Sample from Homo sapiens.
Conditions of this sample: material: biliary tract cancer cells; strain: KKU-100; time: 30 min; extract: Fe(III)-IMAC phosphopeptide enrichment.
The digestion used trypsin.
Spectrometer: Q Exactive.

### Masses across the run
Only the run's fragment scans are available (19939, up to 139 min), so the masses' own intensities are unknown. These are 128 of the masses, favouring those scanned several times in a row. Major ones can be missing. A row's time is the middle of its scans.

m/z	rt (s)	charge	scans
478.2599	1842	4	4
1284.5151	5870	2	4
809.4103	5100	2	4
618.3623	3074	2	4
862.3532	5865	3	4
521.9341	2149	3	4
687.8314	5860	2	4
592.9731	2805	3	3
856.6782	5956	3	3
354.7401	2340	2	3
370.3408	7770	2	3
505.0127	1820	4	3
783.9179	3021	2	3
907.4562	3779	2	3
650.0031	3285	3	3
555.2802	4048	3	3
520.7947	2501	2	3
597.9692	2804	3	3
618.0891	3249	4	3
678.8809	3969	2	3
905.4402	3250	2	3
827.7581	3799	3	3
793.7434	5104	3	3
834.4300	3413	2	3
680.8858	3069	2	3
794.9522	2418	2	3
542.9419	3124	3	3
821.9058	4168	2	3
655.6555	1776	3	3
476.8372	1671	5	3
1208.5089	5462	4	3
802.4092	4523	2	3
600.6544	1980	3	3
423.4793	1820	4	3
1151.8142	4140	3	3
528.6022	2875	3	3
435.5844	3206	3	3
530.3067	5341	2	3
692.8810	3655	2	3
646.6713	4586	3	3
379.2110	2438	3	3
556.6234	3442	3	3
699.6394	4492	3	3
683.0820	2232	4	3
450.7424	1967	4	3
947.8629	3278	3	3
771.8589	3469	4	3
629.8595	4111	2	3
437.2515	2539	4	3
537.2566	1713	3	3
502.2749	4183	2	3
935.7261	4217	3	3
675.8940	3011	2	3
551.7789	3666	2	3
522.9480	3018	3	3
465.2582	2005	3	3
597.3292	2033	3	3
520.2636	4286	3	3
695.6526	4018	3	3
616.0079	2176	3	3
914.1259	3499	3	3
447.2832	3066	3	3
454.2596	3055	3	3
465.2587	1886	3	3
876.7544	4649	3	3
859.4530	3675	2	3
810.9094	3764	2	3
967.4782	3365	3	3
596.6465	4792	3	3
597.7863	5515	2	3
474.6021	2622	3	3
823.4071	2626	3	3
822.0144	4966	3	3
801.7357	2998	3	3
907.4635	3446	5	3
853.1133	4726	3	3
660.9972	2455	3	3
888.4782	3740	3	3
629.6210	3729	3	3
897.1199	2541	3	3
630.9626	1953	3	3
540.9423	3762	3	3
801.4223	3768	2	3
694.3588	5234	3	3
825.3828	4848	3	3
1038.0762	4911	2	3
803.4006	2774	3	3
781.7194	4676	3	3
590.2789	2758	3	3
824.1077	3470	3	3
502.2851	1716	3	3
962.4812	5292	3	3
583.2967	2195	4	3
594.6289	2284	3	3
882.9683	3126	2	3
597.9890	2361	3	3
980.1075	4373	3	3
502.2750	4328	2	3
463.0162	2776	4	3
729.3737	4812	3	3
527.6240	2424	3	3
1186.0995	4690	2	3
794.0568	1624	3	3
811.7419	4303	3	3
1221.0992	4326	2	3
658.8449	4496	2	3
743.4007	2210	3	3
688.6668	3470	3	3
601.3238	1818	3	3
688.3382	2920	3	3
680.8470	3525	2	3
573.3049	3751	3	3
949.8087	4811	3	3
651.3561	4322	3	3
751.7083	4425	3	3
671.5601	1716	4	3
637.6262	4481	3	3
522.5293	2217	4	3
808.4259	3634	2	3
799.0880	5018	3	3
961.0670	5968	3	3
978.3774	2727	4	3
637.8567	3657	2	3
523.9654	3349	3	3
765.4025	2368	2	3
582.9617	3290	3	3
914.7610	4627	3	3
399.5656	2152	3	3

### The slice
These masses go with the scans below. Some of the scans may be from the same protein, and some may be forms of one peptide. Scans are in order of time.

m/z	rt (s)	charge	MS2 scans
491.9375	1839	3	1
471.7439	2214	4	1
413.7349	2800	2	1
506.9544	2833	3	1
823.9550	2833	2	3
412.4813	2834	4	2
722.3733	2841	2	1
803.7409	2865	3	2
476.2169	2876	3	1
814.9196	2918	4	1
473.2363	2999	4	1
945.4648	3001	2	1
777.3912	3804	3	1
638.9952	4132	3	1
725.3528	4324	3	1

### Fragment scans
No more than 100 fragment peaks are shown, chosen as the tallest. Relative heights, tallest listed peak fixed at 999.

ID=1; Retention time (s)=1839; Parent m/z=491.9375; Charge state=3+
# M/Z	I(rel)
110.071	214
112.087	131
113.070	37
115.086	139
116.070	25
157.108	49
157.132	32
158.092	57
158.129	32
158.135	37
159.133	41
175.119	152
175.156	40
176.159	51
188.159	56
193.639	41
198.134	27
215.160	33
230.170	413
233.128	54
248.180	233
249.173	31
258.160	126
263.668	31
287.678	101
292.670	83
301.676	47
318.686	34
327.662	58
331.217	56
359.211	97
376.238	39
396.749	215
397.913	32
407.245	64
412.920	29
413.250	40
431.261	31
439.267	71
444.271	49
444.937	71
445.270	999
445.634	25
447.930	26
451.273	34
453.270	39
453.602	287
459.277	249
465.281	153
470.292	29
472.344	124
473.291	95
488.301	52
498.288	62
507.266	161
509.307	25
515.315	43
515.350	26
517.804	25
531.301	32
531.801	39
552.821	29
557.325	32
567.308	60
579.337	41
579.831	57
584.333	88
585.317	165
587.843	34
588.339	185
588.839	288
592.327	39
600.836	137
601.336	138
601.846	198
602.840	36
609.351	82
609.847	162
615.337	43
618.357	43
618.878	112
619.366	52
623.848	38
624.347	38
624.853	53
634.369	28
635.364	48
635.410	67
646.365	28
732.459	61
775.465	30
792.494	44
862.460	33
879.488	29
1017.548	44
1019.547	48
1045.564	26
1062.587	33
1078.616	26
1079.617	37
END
Ion assignments: 175.119 y1 +R, 792.494 y4 +PYK[TMT6plex], 396.749 y4++, 359.211 b1 +[TMT6plex]-E, 515.315 b2 +R, 258.160 b2++, 157.108 y1-H2O, 158.092 y1-NH3, 515.350 y2-NH3, 775.465 y4-NH3, 431.261 y5-H3PO4++, 509.307 y6-H3PO4++, 498.288 b2-NH3, 584.333 b3-H3PO4, 292.670 b3-H3PO4++, 331.217 a1, 459.277 precursor-H3PO4+++, 112.087 imm(R-NH3), 230.170 cleaved tag
Candidate peptides:
* [TMT6plex]-ERS[Phospho]PYK[TMT6plex]R, 95%
From: Periphilin-1 (PPHLN1, Q8NEY8)

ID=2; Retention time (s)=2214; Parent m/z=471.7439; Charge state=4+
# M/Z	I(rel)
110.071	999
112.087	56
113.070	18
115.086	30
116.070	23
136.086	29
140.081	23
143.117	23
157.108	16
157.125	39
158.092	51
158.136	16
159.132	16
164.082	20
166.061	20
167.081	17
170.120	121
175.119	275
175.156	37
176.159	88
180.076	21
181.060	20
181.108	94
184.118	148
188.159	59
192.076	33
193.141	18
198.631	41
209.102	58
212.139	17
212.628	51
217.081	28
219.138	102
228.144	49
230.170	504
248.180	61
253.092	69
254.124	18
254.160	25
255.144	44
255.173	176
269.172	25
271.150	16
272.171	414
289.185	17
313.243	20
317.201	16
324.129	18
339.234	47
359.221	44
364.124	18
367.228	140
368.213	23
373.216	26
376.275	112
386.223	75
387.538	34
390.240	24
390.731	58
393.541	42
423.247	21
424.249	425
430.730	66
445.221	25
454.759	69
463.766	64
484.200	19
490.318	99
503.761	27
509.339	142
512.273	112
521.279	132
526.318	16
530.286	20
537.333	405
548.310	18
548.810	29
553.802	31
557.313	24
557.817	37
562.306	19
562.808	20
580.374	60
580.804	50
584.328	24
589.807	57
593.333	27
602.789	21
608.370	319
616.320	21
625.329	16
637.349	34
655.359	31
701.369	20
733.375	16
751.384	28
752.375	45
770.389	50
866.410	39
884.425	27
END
Ion assignments: no assignments
Candidate peptides: unassigned

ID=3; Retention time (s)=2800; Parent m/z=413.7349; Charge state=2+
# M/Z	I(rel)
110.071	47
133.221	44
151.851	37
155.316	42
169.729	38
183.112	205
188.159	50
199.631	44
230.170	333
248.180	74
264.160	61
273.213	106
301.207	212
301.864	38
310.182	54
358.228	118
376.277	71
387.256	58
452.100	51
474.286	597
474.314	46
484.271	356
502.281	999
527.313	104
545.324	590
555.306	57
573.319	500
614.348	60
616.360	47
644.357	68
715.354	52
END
Ion assignments: 474.286 y3 +WLR, 545.324 y4 +A, 616.360 y5 +A, 183.112 a2
Candidate peptides:
* [Acetyl]-APAAWLR, 90%
From: Stromelysin-3 (MMP11, P24347)

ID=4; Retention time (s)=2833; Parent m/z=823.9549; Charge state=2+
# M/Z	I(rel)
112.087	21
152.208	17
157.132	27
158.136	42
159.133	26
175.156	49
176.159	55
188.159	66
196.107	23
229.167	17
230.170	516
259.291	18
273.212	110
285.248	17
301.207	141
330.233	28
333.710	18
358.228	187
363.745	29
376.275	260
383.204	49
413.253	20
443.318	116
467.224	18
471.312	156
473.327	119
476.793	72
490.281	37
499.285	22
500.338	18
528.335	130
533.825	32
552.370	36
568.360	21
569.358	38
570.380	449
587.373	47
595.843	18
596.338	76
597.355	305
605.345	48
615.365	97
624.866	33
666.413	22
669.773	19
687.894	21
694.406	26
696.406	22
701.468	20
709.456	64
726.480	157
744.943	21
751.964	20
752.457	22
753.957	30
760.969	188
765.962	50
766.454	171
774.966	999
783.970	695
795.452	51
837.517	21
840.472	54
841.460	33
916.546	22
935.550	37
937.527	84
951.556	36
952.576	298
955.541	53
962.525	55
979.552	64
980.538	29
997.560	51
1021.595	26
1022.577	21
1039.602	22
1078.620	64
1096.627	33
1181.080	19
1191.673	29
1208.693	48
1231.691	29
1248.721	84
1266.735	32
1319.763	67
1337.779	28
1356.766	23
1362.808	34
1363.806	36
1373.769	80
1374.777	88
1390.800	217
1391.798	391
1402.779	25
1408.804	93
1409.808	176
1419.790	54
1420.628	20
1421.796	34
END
Ion assignments: 376.275 y1 +K[TMT6plex], 473.327 y2 +P, 570.380 y3 +P, 726.480 y4 +R, 952.576 y6 +PE, 476.793 y6++, 301.207 b1 +[TMT6plex]-A, 358.228 b2 +G, 471.312 b3 +L, 528.335 b4 +G, 552.370 y3-H2O, 709.456 y4-NH3, 837.517 y5-H2O, 935.550 y6-NH3, 1021.595 y7-H3PO4, 1078.620 y8-H3PO4, 1248.721 y10-H3PO4, 624.866 y10-H3PO4++, 597.355 b5-H3PO4, 694.406 b6-H3PO4, 979.552 b8-H3PO4, 490.281 b8-H3PO4++, 273.212 a1, 330.233 a2, 443.318 a3, 500.338 a4, 774.966 precursor-H3PO4++, 383.204 int(PER), 112.087 imm(R-NH3), 230.170 cleaved tag
Candidate peptides:
* [TMT6plex]-AGLGS[Phospho]PERPPK[TMT6plex], 99%
From: Coiled-coil domain-containing protein 86 (CCDC86, Q9H6F5)

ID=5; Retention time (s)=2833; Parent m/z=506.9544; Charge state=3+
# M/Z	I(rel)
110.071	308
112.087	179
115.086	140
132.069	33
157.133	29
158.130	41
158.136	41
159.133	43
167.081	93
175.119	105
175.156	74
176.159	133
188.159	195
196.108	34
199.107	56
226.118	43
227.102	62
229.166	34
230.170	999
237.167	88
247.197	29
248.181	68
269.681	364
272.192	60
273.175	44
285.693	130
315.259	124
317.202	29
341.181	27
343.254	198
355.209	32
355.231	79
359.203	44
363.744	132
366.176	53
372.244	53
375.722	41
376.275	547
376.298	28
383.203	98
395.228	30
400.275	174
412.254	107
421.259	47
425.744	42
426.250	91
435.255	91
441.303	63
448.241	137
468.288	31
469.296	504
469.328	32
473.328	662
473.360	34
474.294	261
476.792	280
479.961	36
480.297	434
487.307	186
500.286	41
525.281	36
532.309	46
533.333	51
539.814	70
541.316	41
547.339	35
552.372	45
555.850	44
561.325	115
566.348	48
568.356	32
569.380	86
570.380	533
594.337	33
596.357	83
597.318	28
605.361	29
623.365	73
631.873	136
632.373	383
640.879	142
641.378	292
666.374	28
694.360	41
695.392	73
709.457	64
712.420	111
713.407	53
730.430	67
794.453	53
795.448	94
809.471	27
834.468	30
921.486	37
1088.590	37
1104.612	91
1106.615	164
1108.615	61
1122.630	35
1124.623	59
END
Compared with scan 4, this peptide measures about 128.05 Da lighter. Recurring here: that scan's y1, y2, y3 and y6++. Shifted by that mass: that scan's b3 to 343.254 (b1 here), b4 to 400.275 (b2 here).
Ion assignments: 376.275 y1 +K[TMT6plex], 473.328 y2 +P, 237.167 y2++, 570.380 y3 +P, 285.693 y3++, 363.744 y4++ +R, 476.792 y6++ +PE, 343.254 b1 +[TMT6plex]-L, 400.275 b2 +G, 552.372 y3-H2O, 709.457 y4-NH3, 355.231 y4-NH3++, 539.814 y8-H3PO4++, 469.296 b3-H3PO4, 566.348 b4-H3PO4, 695.392 b5-H3PO4, 426.250 b6-H3PO4++, 315.259 a1, 474.294 precursor-H3PO4+++, 383.203 int(PER), 112.087 imm(R-NH3), 230.170 cleaved tag
Candidate peptides:
* [TMT6plex]-LGS[Phospho]PERPPK[TMT6plex], 99%
From: Coiled-coil domain-containing protein 86 (CCDC86, Q9H6F5)

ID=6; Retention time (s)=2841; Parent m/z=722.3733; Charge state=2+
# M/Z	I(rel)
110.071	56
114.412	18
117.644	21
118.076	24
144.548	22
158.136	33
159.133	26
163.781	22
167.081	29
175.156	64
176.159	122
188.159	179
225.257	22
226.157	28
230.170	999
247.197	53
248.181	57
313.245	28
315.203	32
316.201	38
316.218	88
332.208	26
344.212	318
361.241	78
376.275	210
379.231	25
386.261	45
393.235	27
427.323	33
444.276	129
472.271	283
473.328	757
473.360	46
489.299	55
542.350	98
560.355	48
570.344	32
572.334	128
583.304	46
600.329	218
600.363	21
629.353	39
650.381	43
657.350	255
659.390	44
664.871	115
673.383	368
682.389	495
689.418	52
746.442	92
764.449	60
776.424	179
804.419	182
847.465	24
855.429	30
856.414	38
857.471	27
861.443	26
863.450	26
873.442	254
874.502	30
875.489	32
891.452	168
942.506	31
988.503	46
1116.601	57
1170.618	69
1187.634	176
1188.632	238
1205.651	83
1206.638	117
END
Ion assignments: 376.275 y1 +K[TMT6plex], 473.328 y2 +P, 344.212 b1 +[TMT6plex]-N, 472.271 b2 +Q, 600.329 b3 +Q, 657.350 b4 +G, 804.419 b5 +F, 542.350 y3-H3PO4, 689.418 y4-H3PO4, 746.442 y5-H3PO4, 874.502 y6-H3PO4, 583.304 b3-NH3, 873.442 b6-H3PO4, 316.218 a1, 444.276 a2, 572.334 a3, 629.353 a4, 776.424 a5, 673.383 precursor-H3PO4++, 230.170 cleaved tag
Candidate peptides:
* [TMT6plex]-NQQGFS[Phospho]PK[TMT6plex], 99%
From: Kinesin-like protein KIF15 (KIF15, Q9NS87)

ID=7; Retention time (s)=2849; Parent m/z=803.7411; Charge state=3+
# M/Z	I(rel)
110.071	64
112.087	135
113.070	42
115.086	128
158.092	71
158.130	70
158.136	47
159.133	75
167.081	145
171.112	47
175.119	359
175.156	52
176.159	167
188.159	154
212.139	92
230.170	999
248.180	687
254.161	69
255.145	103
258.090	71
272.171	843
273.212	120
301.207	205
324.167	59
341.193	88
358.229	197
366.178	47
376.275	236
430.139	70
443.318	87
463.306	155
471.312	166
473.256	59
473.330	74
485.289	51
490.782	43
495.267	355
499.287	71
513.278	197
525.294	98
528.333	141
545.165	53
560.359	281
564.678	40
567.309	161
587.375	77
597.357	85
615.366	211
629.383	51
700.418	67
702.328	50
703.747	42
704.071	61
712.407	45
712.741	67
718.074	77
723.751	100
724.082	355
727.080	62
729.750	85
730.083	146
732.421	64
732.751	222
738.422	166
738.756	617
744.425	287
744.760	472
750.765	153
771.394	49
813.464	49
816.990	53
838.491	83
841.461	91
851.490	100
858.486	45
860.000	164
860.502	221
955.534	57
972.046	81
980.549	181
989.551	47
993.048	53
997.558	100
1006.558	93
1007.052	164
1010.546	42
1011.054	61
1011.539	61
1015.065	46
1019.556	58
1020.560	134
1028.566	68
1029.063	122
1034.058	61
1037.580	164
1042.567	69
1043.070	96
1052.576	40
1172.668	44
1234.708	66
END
Compared with scan 4, this peptide measures about 762.31 Da heavier. Shared peaks include that scan's b1, b2, b3 and b4.
Ion assignments: 175.119 y1 +R, 272.171 y2 +P, 301.207 b1 +[TMT6plex]-A, 358.229 b2 +G, 471.312 b3 +L, 528.333 b4 +G, 615.366 b5 +S, 841.461 b7 +PE, 997.558 b8 +R, 499.287 b8++, 158.092 y1-NH3, 254.161 y2-H2O, 255.145 y2-NH3, 341.193 y3-H3PO4, 495.267 y5-H3PO4, 597.357 b5-H2O, 860.000 b13-H3PO4++, 273.212 a1, 443.318 a3, 813.464 a7, 112.087 imm(R-NH3), 230.170 cleaved tag, 860.502 b13-H3PO4++ isotope
Candidate peptides:
* [TMT6plex]-AGLGSPERPPK[TMT6plex]TS[Phospho]PGS[Phospho]PR, 95%
From: Coiled-coil domain-containing protein 86 (CCDC86, Q9H6F5)

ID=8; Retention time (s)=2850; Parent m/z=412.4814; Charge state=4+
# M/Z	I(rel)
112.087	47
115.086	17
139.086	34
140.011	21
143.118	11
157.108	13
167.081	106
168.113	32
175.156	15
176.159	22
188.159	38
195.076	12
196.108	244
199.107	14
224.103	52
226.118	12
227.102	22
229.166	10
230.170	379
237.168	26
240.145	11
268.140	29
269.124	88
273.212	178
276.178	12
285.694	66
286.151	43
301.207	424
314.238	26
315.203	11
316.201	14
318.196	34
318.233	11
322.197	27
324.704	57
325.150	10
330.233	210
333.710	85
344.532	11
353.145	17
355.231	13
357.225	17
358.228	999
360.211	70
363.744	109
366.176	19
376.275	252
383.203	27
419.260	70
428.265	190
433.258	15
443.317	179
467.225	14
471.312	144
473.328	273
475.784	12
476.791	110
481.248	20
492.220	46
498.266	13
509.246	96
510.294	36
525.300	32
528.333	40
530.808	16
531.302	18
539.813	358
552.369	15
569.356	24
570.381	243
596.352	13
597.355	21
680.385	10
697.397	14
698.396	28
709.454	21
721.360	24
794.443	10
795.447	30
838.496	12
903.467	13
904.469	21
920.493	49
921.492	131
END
The same neutral mass as scan 4, in a different charge state and at about the same time. The peaks in common include scan 4's b1, b2, b3, b4, y1, y2, y3 and y6++.
Ion assignments: 376.275 y1 +K[TMT6plex], 473.328 y2 +P, 237.168 y2++, 570.381 y3 +P, 285.694 y3++, 363.744 y4++ +R, 428.265 y5++ +E, 476.791 y6++ +P, 318.196 y6+++, 301.207 b1 +[TMT6plex]-A, 358.228 b2 +G, 471.312 b3 +L, 528.333 b4 +G, 552.369 y3-H2O, 709.454 y4-NH3, 355.231 y4-NH3++, 838.496 y5-NH3, 419.260 y5-H2O++, 539.813 y8-H3PO4++, 596.352 y9-H3PO4++, 597.355 b5-H3PO4, 273.212 a1, 330.233 a2, 443.317 a3, 199.107 int(PE-CO), 227.102 int(PE), 268.140 int(ER-H2O), 286.151 int(ER), 383.203 int(PER), 112.087 imm(R-NH3), 230.170 cleaved tag
Candidate peptides:
* [TMT6plex]-AGLGS[Phospho]PERPPK[TMT6plex], 99%
From: Coiled-coil domain-containing protein 86 (CCDC86, Q9H6F5)

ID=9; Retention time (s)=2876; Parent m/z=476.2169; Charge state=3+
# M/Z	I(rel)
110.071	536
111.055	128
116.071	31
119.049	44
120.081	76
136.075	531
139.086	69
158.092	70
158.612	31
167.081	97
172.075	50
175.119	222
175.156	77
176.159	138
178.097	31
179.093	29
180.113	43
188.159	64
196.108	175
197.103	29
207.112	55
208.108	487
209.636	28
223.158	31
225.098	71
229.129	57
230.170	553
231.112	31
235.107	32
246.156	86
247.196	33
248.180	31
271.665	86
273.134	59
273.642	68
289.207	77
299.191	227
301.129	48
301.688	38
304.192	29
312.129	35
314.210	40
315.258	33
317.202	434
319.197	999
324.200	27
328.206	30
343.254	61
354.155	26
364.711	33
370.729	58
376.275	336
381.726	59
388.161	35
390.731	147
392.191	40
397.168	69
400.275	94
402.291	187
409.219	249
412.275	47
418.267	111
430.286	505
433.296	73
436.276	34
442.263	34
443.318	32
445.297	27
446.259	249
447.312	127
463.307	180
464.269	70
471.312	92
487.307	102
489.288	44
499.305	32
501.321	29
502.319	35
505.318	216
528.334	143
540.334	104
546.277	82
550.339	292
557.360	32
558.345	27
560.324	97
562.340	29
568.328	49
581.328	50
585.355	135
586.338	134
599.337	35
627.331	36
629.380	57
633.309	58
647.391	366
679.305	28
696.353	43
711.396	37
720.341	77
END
Ion assignments: 175.119 y1 +R, 246.156 y2 +A, 409.219 y3 +Y, 546.277 y4 +H, 273.642 y4++, 633.309 y5 +S, 317.202 b1 +[TMT6plex]-S, 464.269 b2 +F, 627.331 b3 +Y, 158.092 y1-NH3, 229.129 y2-NH3, 392.191 y3-NH3, 446.259 b2-H2O, 696.353 b4-H3PO4, 289.207 a1, 436.276 a2, 599.337 a3, 388.161 int(SHY), 110.071 imm(H), 120.081 imm(F), 136.075 imm(Y), 230.170 cleaved tag
Candidate peptides:
* [TMT6plex]-SFYS[Phospho]SHYAR, 55%
* [TMT6plex]-SFY[Phospho]SSHYAR, 40%
From: Periphilin-1 (PPHLN1, Q8NEY8)

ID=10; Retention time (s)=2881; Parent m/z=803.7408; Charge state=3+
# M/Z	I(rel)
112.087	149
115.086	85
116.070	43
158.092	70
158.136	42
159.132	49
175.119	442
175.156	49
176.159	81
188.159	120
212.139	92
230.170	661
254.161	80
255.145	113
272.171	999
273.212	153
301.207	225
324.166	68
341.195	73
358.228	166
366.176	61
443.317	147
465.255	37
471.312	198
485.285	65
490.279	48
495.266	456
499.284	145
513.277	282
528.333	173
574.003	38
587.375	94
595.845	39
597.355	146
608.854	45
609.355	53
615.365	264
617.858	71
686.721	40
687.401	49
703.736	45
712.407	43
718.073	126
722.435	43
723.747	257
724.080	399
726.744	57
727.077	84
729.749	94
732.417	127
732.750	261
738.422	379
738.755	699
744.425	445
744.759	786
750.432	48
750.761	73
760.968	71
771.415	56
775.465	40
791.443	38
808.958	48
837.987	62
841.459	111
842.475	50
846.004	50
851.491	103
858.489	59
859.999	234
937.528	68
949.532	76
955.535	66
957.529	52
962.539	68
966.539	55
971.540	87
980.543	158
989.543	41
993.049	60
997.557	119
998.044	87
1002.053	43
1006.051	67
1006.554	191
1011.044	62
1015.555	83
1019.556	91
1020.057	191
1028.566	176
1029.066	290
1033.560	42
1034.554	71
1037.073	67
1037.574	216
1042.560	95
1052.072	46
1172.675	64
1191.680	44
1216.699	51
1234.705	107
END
The same precursor as scan 7. Recurring here: that scan's b3, b4, b5, b7, b8, b8++, y1 and y2.
Ion assignments: 175.119 y1 +R, 272.171 y2 +P, 301.207 b1 +[TMT6plex]-A, 358.228 b2 +G, 471.312 b3 +L, 528.333 b4 +G, 615.365 b5 +S, 841.459 b7 +PE, 997.557 b8 +R, 499.284 b8++, 158.092 y1-NH3, 254.161 y2-H2O, 255.145 y2-NH3, 341.195 y3-H3PO4, 495.266 y5-H3PO4, 597.355 b5-H2O, 980.543 b8-NH3, 490.279 b8-H2O++, 859.999 b13-H3PO4++, 273.212 a1, 443.317 a3, 112.087 imm(R-NH3), 230.170 cleaved tag
Candidate peptides:
* [TMT6plex]-AGLGSPERPPK[TMT6plex]TS[Phospho]PGS[Phospho]PR, 95%
From: Coiled-coil domain-containing protein 86 (CCDC86, Q9H6F5)

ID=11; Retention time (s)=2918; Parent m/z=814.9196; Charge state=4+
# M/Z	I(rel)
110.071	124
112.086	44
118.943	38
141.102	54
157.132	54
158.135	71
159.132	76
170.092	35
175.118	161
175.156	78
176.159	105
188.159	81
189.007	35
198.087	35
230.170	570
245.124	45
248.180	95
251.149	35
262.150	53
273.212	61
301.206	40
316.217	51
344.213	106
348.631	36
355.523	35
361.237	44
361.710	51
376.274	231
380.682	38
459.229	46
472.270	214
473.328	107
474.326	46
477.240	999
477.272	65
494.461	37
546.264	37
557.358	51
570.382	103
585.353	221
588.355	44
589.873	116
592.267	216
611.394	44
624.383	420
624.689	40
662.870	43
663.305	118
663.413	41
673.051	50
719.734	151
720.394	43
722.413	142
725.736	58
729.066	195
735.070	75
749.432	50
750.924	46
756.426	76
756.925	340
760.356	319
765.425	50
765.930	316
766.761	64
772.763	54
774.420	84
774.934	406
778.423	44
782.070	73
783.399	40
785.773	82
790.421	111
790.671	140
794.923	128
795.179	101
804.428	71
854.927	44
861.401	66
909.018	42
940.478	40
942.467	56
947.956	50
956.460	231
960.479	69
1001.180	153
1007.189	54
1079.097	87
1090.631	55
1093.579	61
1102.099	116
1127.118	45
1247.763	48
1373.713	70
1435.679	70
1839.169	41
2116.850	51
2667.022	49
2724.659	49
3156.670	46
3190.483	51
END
Ion assignments: 175.118 y1 +R, 262.150 y2 +S, 477.240 y4 +SQ, 592.267 y5 +N[Deamidated], 663.305 y6 +A, 760.356 y7 +P, 380.682 y7++, 344.213 b1 +[TMT6plex]-N, 472.270 b2 +Q, 585.353 b3 +I, 722.413 b4 +H, 361.710 b4++, 589.873 b6++ +VK[TMT6plex], 673.051 b14+++, 1102.099 b16++ +GE, 735.070 b16+++, 772.763 b17+++ +L, 245.124 y2-NH3, 459.229 y4-H2O, 1247.763 b7-H2O, 624.383 b7-H2O++, 1093.579 b16-NH3++, 316.217 a1, 557.358 a3, 790.421 precursor-H3PO4++++, 110.071 imm(H), 112.086 imm(R-NH3), 230.170 cleaved tag, 790.671 precursor-H3PO4++++ isotope
Candidate peptides:
* [TMT6plex]-NQIHVK[TMT6plex]SPPREGSQGELT[Phospho]PAN[Deamidated]SQSR, 90%
From: COP9 signalosome complex subunit 1 (GPS1, Q13098)

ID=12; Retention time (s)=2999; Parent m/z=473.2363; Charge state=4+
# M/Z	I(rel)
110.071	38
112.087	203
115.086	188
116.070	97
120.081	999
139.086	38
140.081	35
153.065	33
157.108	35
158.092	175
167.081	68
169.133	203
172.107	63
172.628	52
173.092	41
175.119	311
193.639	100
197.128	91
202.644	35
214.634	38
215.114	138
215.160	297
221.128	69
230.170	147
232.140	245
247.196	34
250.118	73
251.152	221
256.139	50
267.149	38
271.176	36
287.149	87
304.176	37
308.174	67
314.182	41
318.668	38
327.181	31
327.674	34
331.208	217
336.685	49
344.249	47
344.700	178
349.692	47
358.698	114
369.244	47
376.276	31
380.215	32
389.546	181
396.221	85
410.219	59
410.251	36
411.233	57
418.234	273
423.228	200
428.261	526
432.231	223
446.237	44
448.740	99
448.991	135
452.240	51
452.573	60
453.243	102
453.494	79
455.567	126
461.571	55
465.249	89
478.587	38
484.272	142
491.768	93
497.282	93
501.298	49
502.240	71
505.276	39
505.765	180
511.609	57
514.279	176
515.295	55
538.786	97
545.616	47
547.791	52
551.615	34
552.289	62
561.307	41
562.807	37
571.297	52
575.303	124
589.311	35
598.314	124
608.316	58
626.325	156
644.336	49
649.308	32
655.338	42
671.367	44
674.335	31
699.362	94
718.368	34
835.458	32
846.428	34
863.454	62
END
Ion assignments: 175.119 y1 +R, 232.140 y2 +G, 331.208 y3 +V, 428.261 y4 +P, 214.634 y4++, 193.639 b1++ +[TMT6plex]-R, 501.298 b2 +D, 251.152 b2++, 308.174 b3++ +N, 358.698 b4++ +T, 863.454 b5 +F, 432.231 b5++, 505.765 b6++ +F, 389.546 b7+++ +R, 157.108 y1-H2O, 158.092 y1-NH3, 215.114 y2-NH3, 314.182 y3-NH3, 410.251 y4-H2O, 411.233 y4-NH3, 497.282 y5-H3PO4, 626.325 y6-H3PO4, 465.249 y8-H3PO4++, 538.786 y9-H3PO4++, 589.311 y10-H3PO4++, 484.272 b2-NH3, 598.314 b3-NH3, 699.362 b4-NH3, 349.692 b4-H2O++, 846.428 b5-NH3, 423.228 b5-H2O++, 575.303 b7-NH3++, 835.458 a5, 448.740 precursor-H3PO4++++, 169.133 int(PV-CO), 197.128 int(PV), 304.176 int(FR), 552.289 int(TFFR), 112.087 imm(R-NH3), 120.081 imm(F), 230.170 cleaved tag, 448.991 precursor-H3PO4++++ isotope
Candidate peptides:
* [TMT6plex]-RDNTFFRES[Phospho]PVGR, 99%
From: Periphilin-1 (PPHLN1, Q8NEY8)

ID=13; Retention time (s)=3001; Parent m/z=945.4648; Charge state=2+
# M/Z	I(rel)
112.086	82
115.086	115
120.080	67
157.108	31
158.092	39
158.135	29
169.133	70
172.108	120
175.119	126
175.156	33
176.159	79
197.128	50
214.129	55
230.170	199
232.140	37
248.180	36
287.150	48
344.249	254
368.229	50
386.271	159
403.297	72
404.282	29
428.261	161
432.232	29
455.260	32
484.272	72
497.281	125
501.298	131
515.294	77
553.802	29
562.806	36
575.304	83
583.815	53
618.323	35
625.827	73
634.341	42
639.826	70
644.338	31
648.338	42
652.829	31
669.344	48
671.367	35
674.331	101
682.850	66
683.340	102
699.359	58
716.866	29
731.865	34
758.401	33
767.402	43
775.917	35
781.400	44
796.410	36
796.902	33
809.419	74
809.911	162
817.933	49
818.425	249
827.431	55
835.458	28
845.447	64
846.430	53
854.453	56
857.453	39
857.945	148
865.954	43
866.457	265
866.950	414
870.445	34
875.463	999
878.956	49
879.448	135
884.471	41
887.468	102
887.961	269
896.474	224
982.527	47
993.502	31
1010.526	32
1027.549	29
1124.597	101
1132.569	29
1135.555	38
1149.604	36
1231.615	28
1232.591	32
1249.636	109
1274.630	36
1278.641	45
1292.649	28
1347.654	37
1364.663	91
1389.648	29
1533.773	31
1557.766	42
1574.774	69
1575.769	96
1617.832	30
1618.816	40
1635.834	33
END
The same neutral mass as scan 12, in a different charge state and at about the same time. Shared peaks include scan 12's b2, y1, y2 and y4.
Ion assignments: 175.119 y1 +R, 232.140 y2 +G, 428.261 y4 +PV, 386.271 b1 +[TMT6plex]-R, 501.298 b2 +D, 1010.526 b6, 583.815 b7++ +R, 648.338 b8++ +E, 157.108 y1-H2O, 158.092 y1-NH3, 214.129 y2-H2O, 497.281 y5-H3PO4, 484.272 b2-NH3, 699.359 b4-NH3, 845.447 b5-H2O, 846.430 b5-NH3, 993.502 b6-NH3, 1149.604 b7-NH3, 575.304 b7-NH3++, 1278.641 b8-NH3, 639.826 b8-NH3++, 682.850 b9-H3PO4++, 1617.832 b12-H3PO4, 809.419 b12-H3PO4++, 982.527 a6, 896.474 precursor-H3PO4++, 112.086 imm(R-NH3), 120.080 imm(F), 230.170 cleaved tag
Candidate peptides:
* [TMT6plex]-RDNTFFRES[Phospho]PVGR, 99%
From: Periphilin-1 (PPHLN1, Q8NEY8)

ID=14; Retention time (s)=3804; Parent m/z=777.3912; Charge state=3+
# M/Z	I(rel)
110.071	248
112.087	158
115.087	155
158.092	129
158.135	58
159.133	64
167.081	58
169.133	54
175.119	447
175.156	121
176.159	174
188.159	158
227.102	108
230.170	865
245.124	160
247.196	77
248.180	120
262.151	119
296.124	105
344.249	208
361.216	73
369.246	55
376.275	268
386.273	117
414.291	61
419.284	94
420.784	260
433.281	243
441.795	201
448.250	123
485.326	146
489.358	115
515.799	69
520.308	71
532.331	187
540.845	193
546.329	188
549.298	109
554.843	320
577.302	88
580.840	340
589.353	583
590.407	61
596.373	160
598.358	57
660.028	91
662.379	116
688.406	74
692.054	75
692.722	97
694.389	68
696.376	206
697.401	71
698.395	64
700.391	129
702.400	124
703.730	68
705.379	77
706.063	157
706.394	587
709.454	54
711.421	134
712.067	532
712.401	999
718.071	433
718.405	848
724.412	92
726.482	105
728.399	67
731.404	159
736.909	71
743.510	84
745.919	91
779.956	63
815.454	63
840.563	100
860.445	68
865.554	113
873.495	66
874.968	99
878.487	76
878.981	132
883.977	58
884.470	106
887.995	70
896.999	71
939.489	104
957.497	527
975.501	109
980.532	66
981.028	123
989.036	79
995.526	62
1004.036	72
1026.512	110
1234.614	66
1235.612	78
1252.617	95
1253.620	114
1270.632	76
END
Ion assignments: 175.119 y1 +R, 262.151 y2 +S, 361.216 y3 +V, 448.250 y4 +S, 549.298 y5 +T, 662.379 y6 +L, 386.273 b1 +[TMT6plex]-R, 726.482 b5, 441.795 b6++ +R, 554.843 b8++ +PE, 158.092 y1-NH3, 245.124 y2-NH3, 731.404 y7-H3PO4, 860.445 y8-H3PO4, 957.497 y9-H3PO4, 596.373 b4-NH3, 709.454 b5-NH3, 865.554 b6-NH3, 433.281 b6-NH3++, 546.329 b8-NH3++, 589.353 b9-H3PO4++, 702.400 b11-H3PO4++, 112.087 imm(R-NH3), 230.170 cleaved tag
Candidate peptides:
* [TMT6plex]-RLGGLRPES[Phospho]PES[Phospho]LTSVSR, 80%
* [TMT6plex]-RLGGLRPES[Phospho]PESLT[Phospho]SVSR, 20%
From: Coiled-coil domain-containing protein 86 (CCDC86, Q9H6F5)

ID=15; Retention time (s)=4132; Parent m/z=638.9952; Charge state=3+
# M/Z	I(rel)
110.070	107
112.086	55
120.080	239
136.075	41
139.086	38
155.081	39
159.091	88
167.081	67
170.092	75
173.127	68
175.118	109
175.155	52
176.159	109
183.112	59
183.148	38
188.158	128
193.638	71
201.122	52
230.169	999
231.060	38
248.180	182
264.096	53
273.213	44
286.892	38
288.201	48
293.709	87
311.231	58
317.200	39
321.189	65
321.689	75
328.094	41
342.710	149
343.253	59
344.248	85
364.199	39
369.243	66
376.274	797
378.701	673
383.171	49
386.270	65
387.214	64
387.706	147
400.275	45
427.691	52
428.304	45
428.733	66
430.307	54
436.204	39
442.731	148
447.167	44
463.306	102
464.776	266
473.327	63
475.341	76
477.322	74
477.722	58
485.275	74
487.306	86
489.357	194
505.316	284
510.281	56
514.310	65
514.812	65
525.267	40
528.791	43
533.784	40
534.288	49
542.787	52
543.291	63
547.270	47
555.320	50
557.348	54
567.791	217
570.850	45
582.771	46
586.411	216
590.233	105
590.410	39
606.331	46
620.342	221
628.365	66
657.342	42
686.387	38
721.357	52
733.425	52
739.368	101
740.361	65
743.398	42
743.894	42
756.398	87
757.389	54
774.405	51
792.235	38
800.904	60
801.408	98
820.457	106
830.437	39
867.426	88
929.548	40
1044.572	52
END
Ion assignments: 376.274 y1 +K[TMT6plex], 505.316 y2 +E, 620.342 y3 +D, 733.425 y4 +L, 820.457 y5 +S, 386.270 b1 +[TMT6plex]-R, 193.638 b1++, 427.691 b4++ +WS[Phospho]D, 487.306 y2-H2O, 1044.572 y7-NH3, 555.320 b2-NH3, 321.189 b3-H3PO4++, 756.398 b4-H3PO4, 378.701 b4-H3PO4++, 442.731 b5-H3PO4++, 542.787 b7-H3PO4++, 582.771 b7-H2O++, 721.357 b10-H3PO4++, 606.331 precursor-H3PO4+++, 112.086 imm(R-NH3), 159.091 imm(W), 230.169 cleaved tag, 543.291 b7-H3PO4++ isotope
Candidate peptides:
* [TMT6plex]-RWS[Phospho]DQLSLDEK[TMT6plex], 99%
From: WD repeat and FYVE domain-containing protein 3 (WDFY3, Q8IZQ1)

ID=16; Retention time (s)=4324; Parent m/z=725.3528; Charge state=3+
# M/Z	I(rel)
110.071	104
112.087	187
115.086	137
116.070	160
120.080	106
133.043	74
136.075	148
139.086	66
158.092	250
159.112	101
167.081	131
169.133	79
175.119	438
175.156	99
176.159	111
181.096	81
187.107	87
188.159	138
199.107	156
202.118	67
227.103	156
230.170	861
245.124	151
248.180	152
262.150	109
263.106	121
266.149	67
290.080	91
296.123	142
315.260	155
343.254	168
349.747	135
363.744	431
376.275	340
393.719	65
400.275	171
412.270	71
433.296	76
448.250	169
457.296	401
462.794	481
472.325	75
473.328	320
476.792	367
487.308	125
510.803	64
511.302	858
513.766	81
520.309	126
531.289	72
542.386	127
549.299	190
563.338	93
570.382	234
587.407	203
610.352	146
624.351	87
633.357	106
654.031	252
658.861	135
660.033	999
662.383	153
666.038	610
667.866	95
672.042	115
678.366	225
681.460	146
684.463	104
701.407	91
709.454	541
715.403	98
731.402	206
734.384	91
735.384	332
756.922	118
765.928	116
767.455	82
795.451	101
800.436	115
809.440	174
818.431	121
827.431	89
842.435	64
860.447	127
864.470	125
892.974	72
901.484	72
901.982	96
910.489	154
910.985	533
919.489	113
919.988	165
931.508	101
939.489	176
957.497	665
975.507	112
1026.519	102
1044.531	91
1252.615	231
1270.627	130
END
Ion assignments: 175.119 y1 +R, 262.150 y2 +S, 448.250 y4 +SV, 549.299 y5 +T, 662.383 y6 +L, 343.254 b1 +[TMT6plex]-L, 400.275 b2 +G, 457.296 b3 +G, 570.382 b4 +L, 363.744 b5++ +R, 412.270 b6++ +P, 476.792 b7++ +E, 158.092 y1-NH3, 245.124 y2-NH3, 531.289 y5-H2O, 266.149 y5-H2O++, 731.402 y7-H3PO4, 860.447 y8-H3PO4, 957.497 y9-H3PO4, 709.454 b5-NH3, 511.302 b8-H3PO4++, 624.351 b10-H3PO4++, 315.260 a1, 542.386 a4, 112.087 imm(R-NH3), 230.170 cleaved tag
Candidate peptides:
* [TMT6plex]-LGGLRPES[Phospho]PES[Phospho]LTSVSR, 90%
* [TMT6plex]-LGGLRPES[Phospho]PESLT[Phospho]SVSR, 10%
From: Coiled-coil domain-containing protein 86 (CCDC86, Q9H6F5)

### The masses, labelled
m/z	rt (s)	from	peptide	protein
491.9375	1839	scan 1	[TMT6plex]-ERS[Phospho]PYK[TMT6plex]R	PPHLN1
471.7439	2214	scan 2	unlabelled	-
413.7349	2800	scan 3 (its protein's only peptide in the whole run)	[Acetyl]-APAAWLR	MMP11 (rests on one peptide)
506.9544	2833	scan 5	[TMT6plex]-LGS[Phospho]PERPPK[TMT6plex]	CCDC86
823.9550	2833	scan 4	[TMT6plex]-AGLGS[Phospho]PERPPK[TMT6plex]	CCDC86
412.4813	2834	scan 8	[TMT6plex]-AGLGS[Phospho]PERPPK[TMT6plex]	CCDC86
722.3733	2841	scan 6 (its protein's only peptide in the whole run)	[TMT6plex]-NQQGFS[Phospho]PK[TMT6plex]	KIF15 (rests on one peptide)
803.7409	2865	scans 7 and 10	[TMT6plex]-AGLGSPERPPK[TMT6plex]TS[Phospho]PGS[Phospho]PR	CCDC86
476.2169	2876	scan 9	[TMT6plex]-SFYS[Phospho]SHYAR (site uncertain)	PPHLN1
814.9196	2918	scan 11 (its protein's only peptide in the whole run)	[TMT6plex]-NQIHVK[TMT6plex]SPPREGSQGELT[Phospho]PAN[Deamidated]SQSR	GPS1 (rests on one peptide)
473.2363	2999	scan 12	[TMT6plex]-RDNTFFRES[Phospho]PVGR	PPHLN1
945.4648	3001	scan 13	[TMT6plex]-RDNTFFRES[Phospho]PVGR	PPHLN1
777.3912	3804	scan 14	[TMT6plex]-RLGGLRPES[Phospho]PES[Phospho]LTSVSR (site uncertain)	CCDC86
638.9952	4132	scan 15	[TMT6plex]-RWS[Phospho]DQLSLDEK[TMT6plex]	WDFY3
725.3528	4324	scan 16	[TMT6plex]-LGGLRPES[Phospho]PES[Phospho]LTSVSR (site uncertain)	CCDC86

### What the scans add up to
- Scans 1, 9, 12 and 13: 3 peptides of Periphilin-1 (PPHLN1, Q8NEY8). These scans cover residues 110-137 of its 458 residues.
- Scans 4, 5, 7, 8, 10, 14 and 16: 5 peptides of Coiled-coil domain-containing protein 86 (CCDC86, Q9H6F5). These scans cover residues 10-27 and 54-71 of its 360 residues.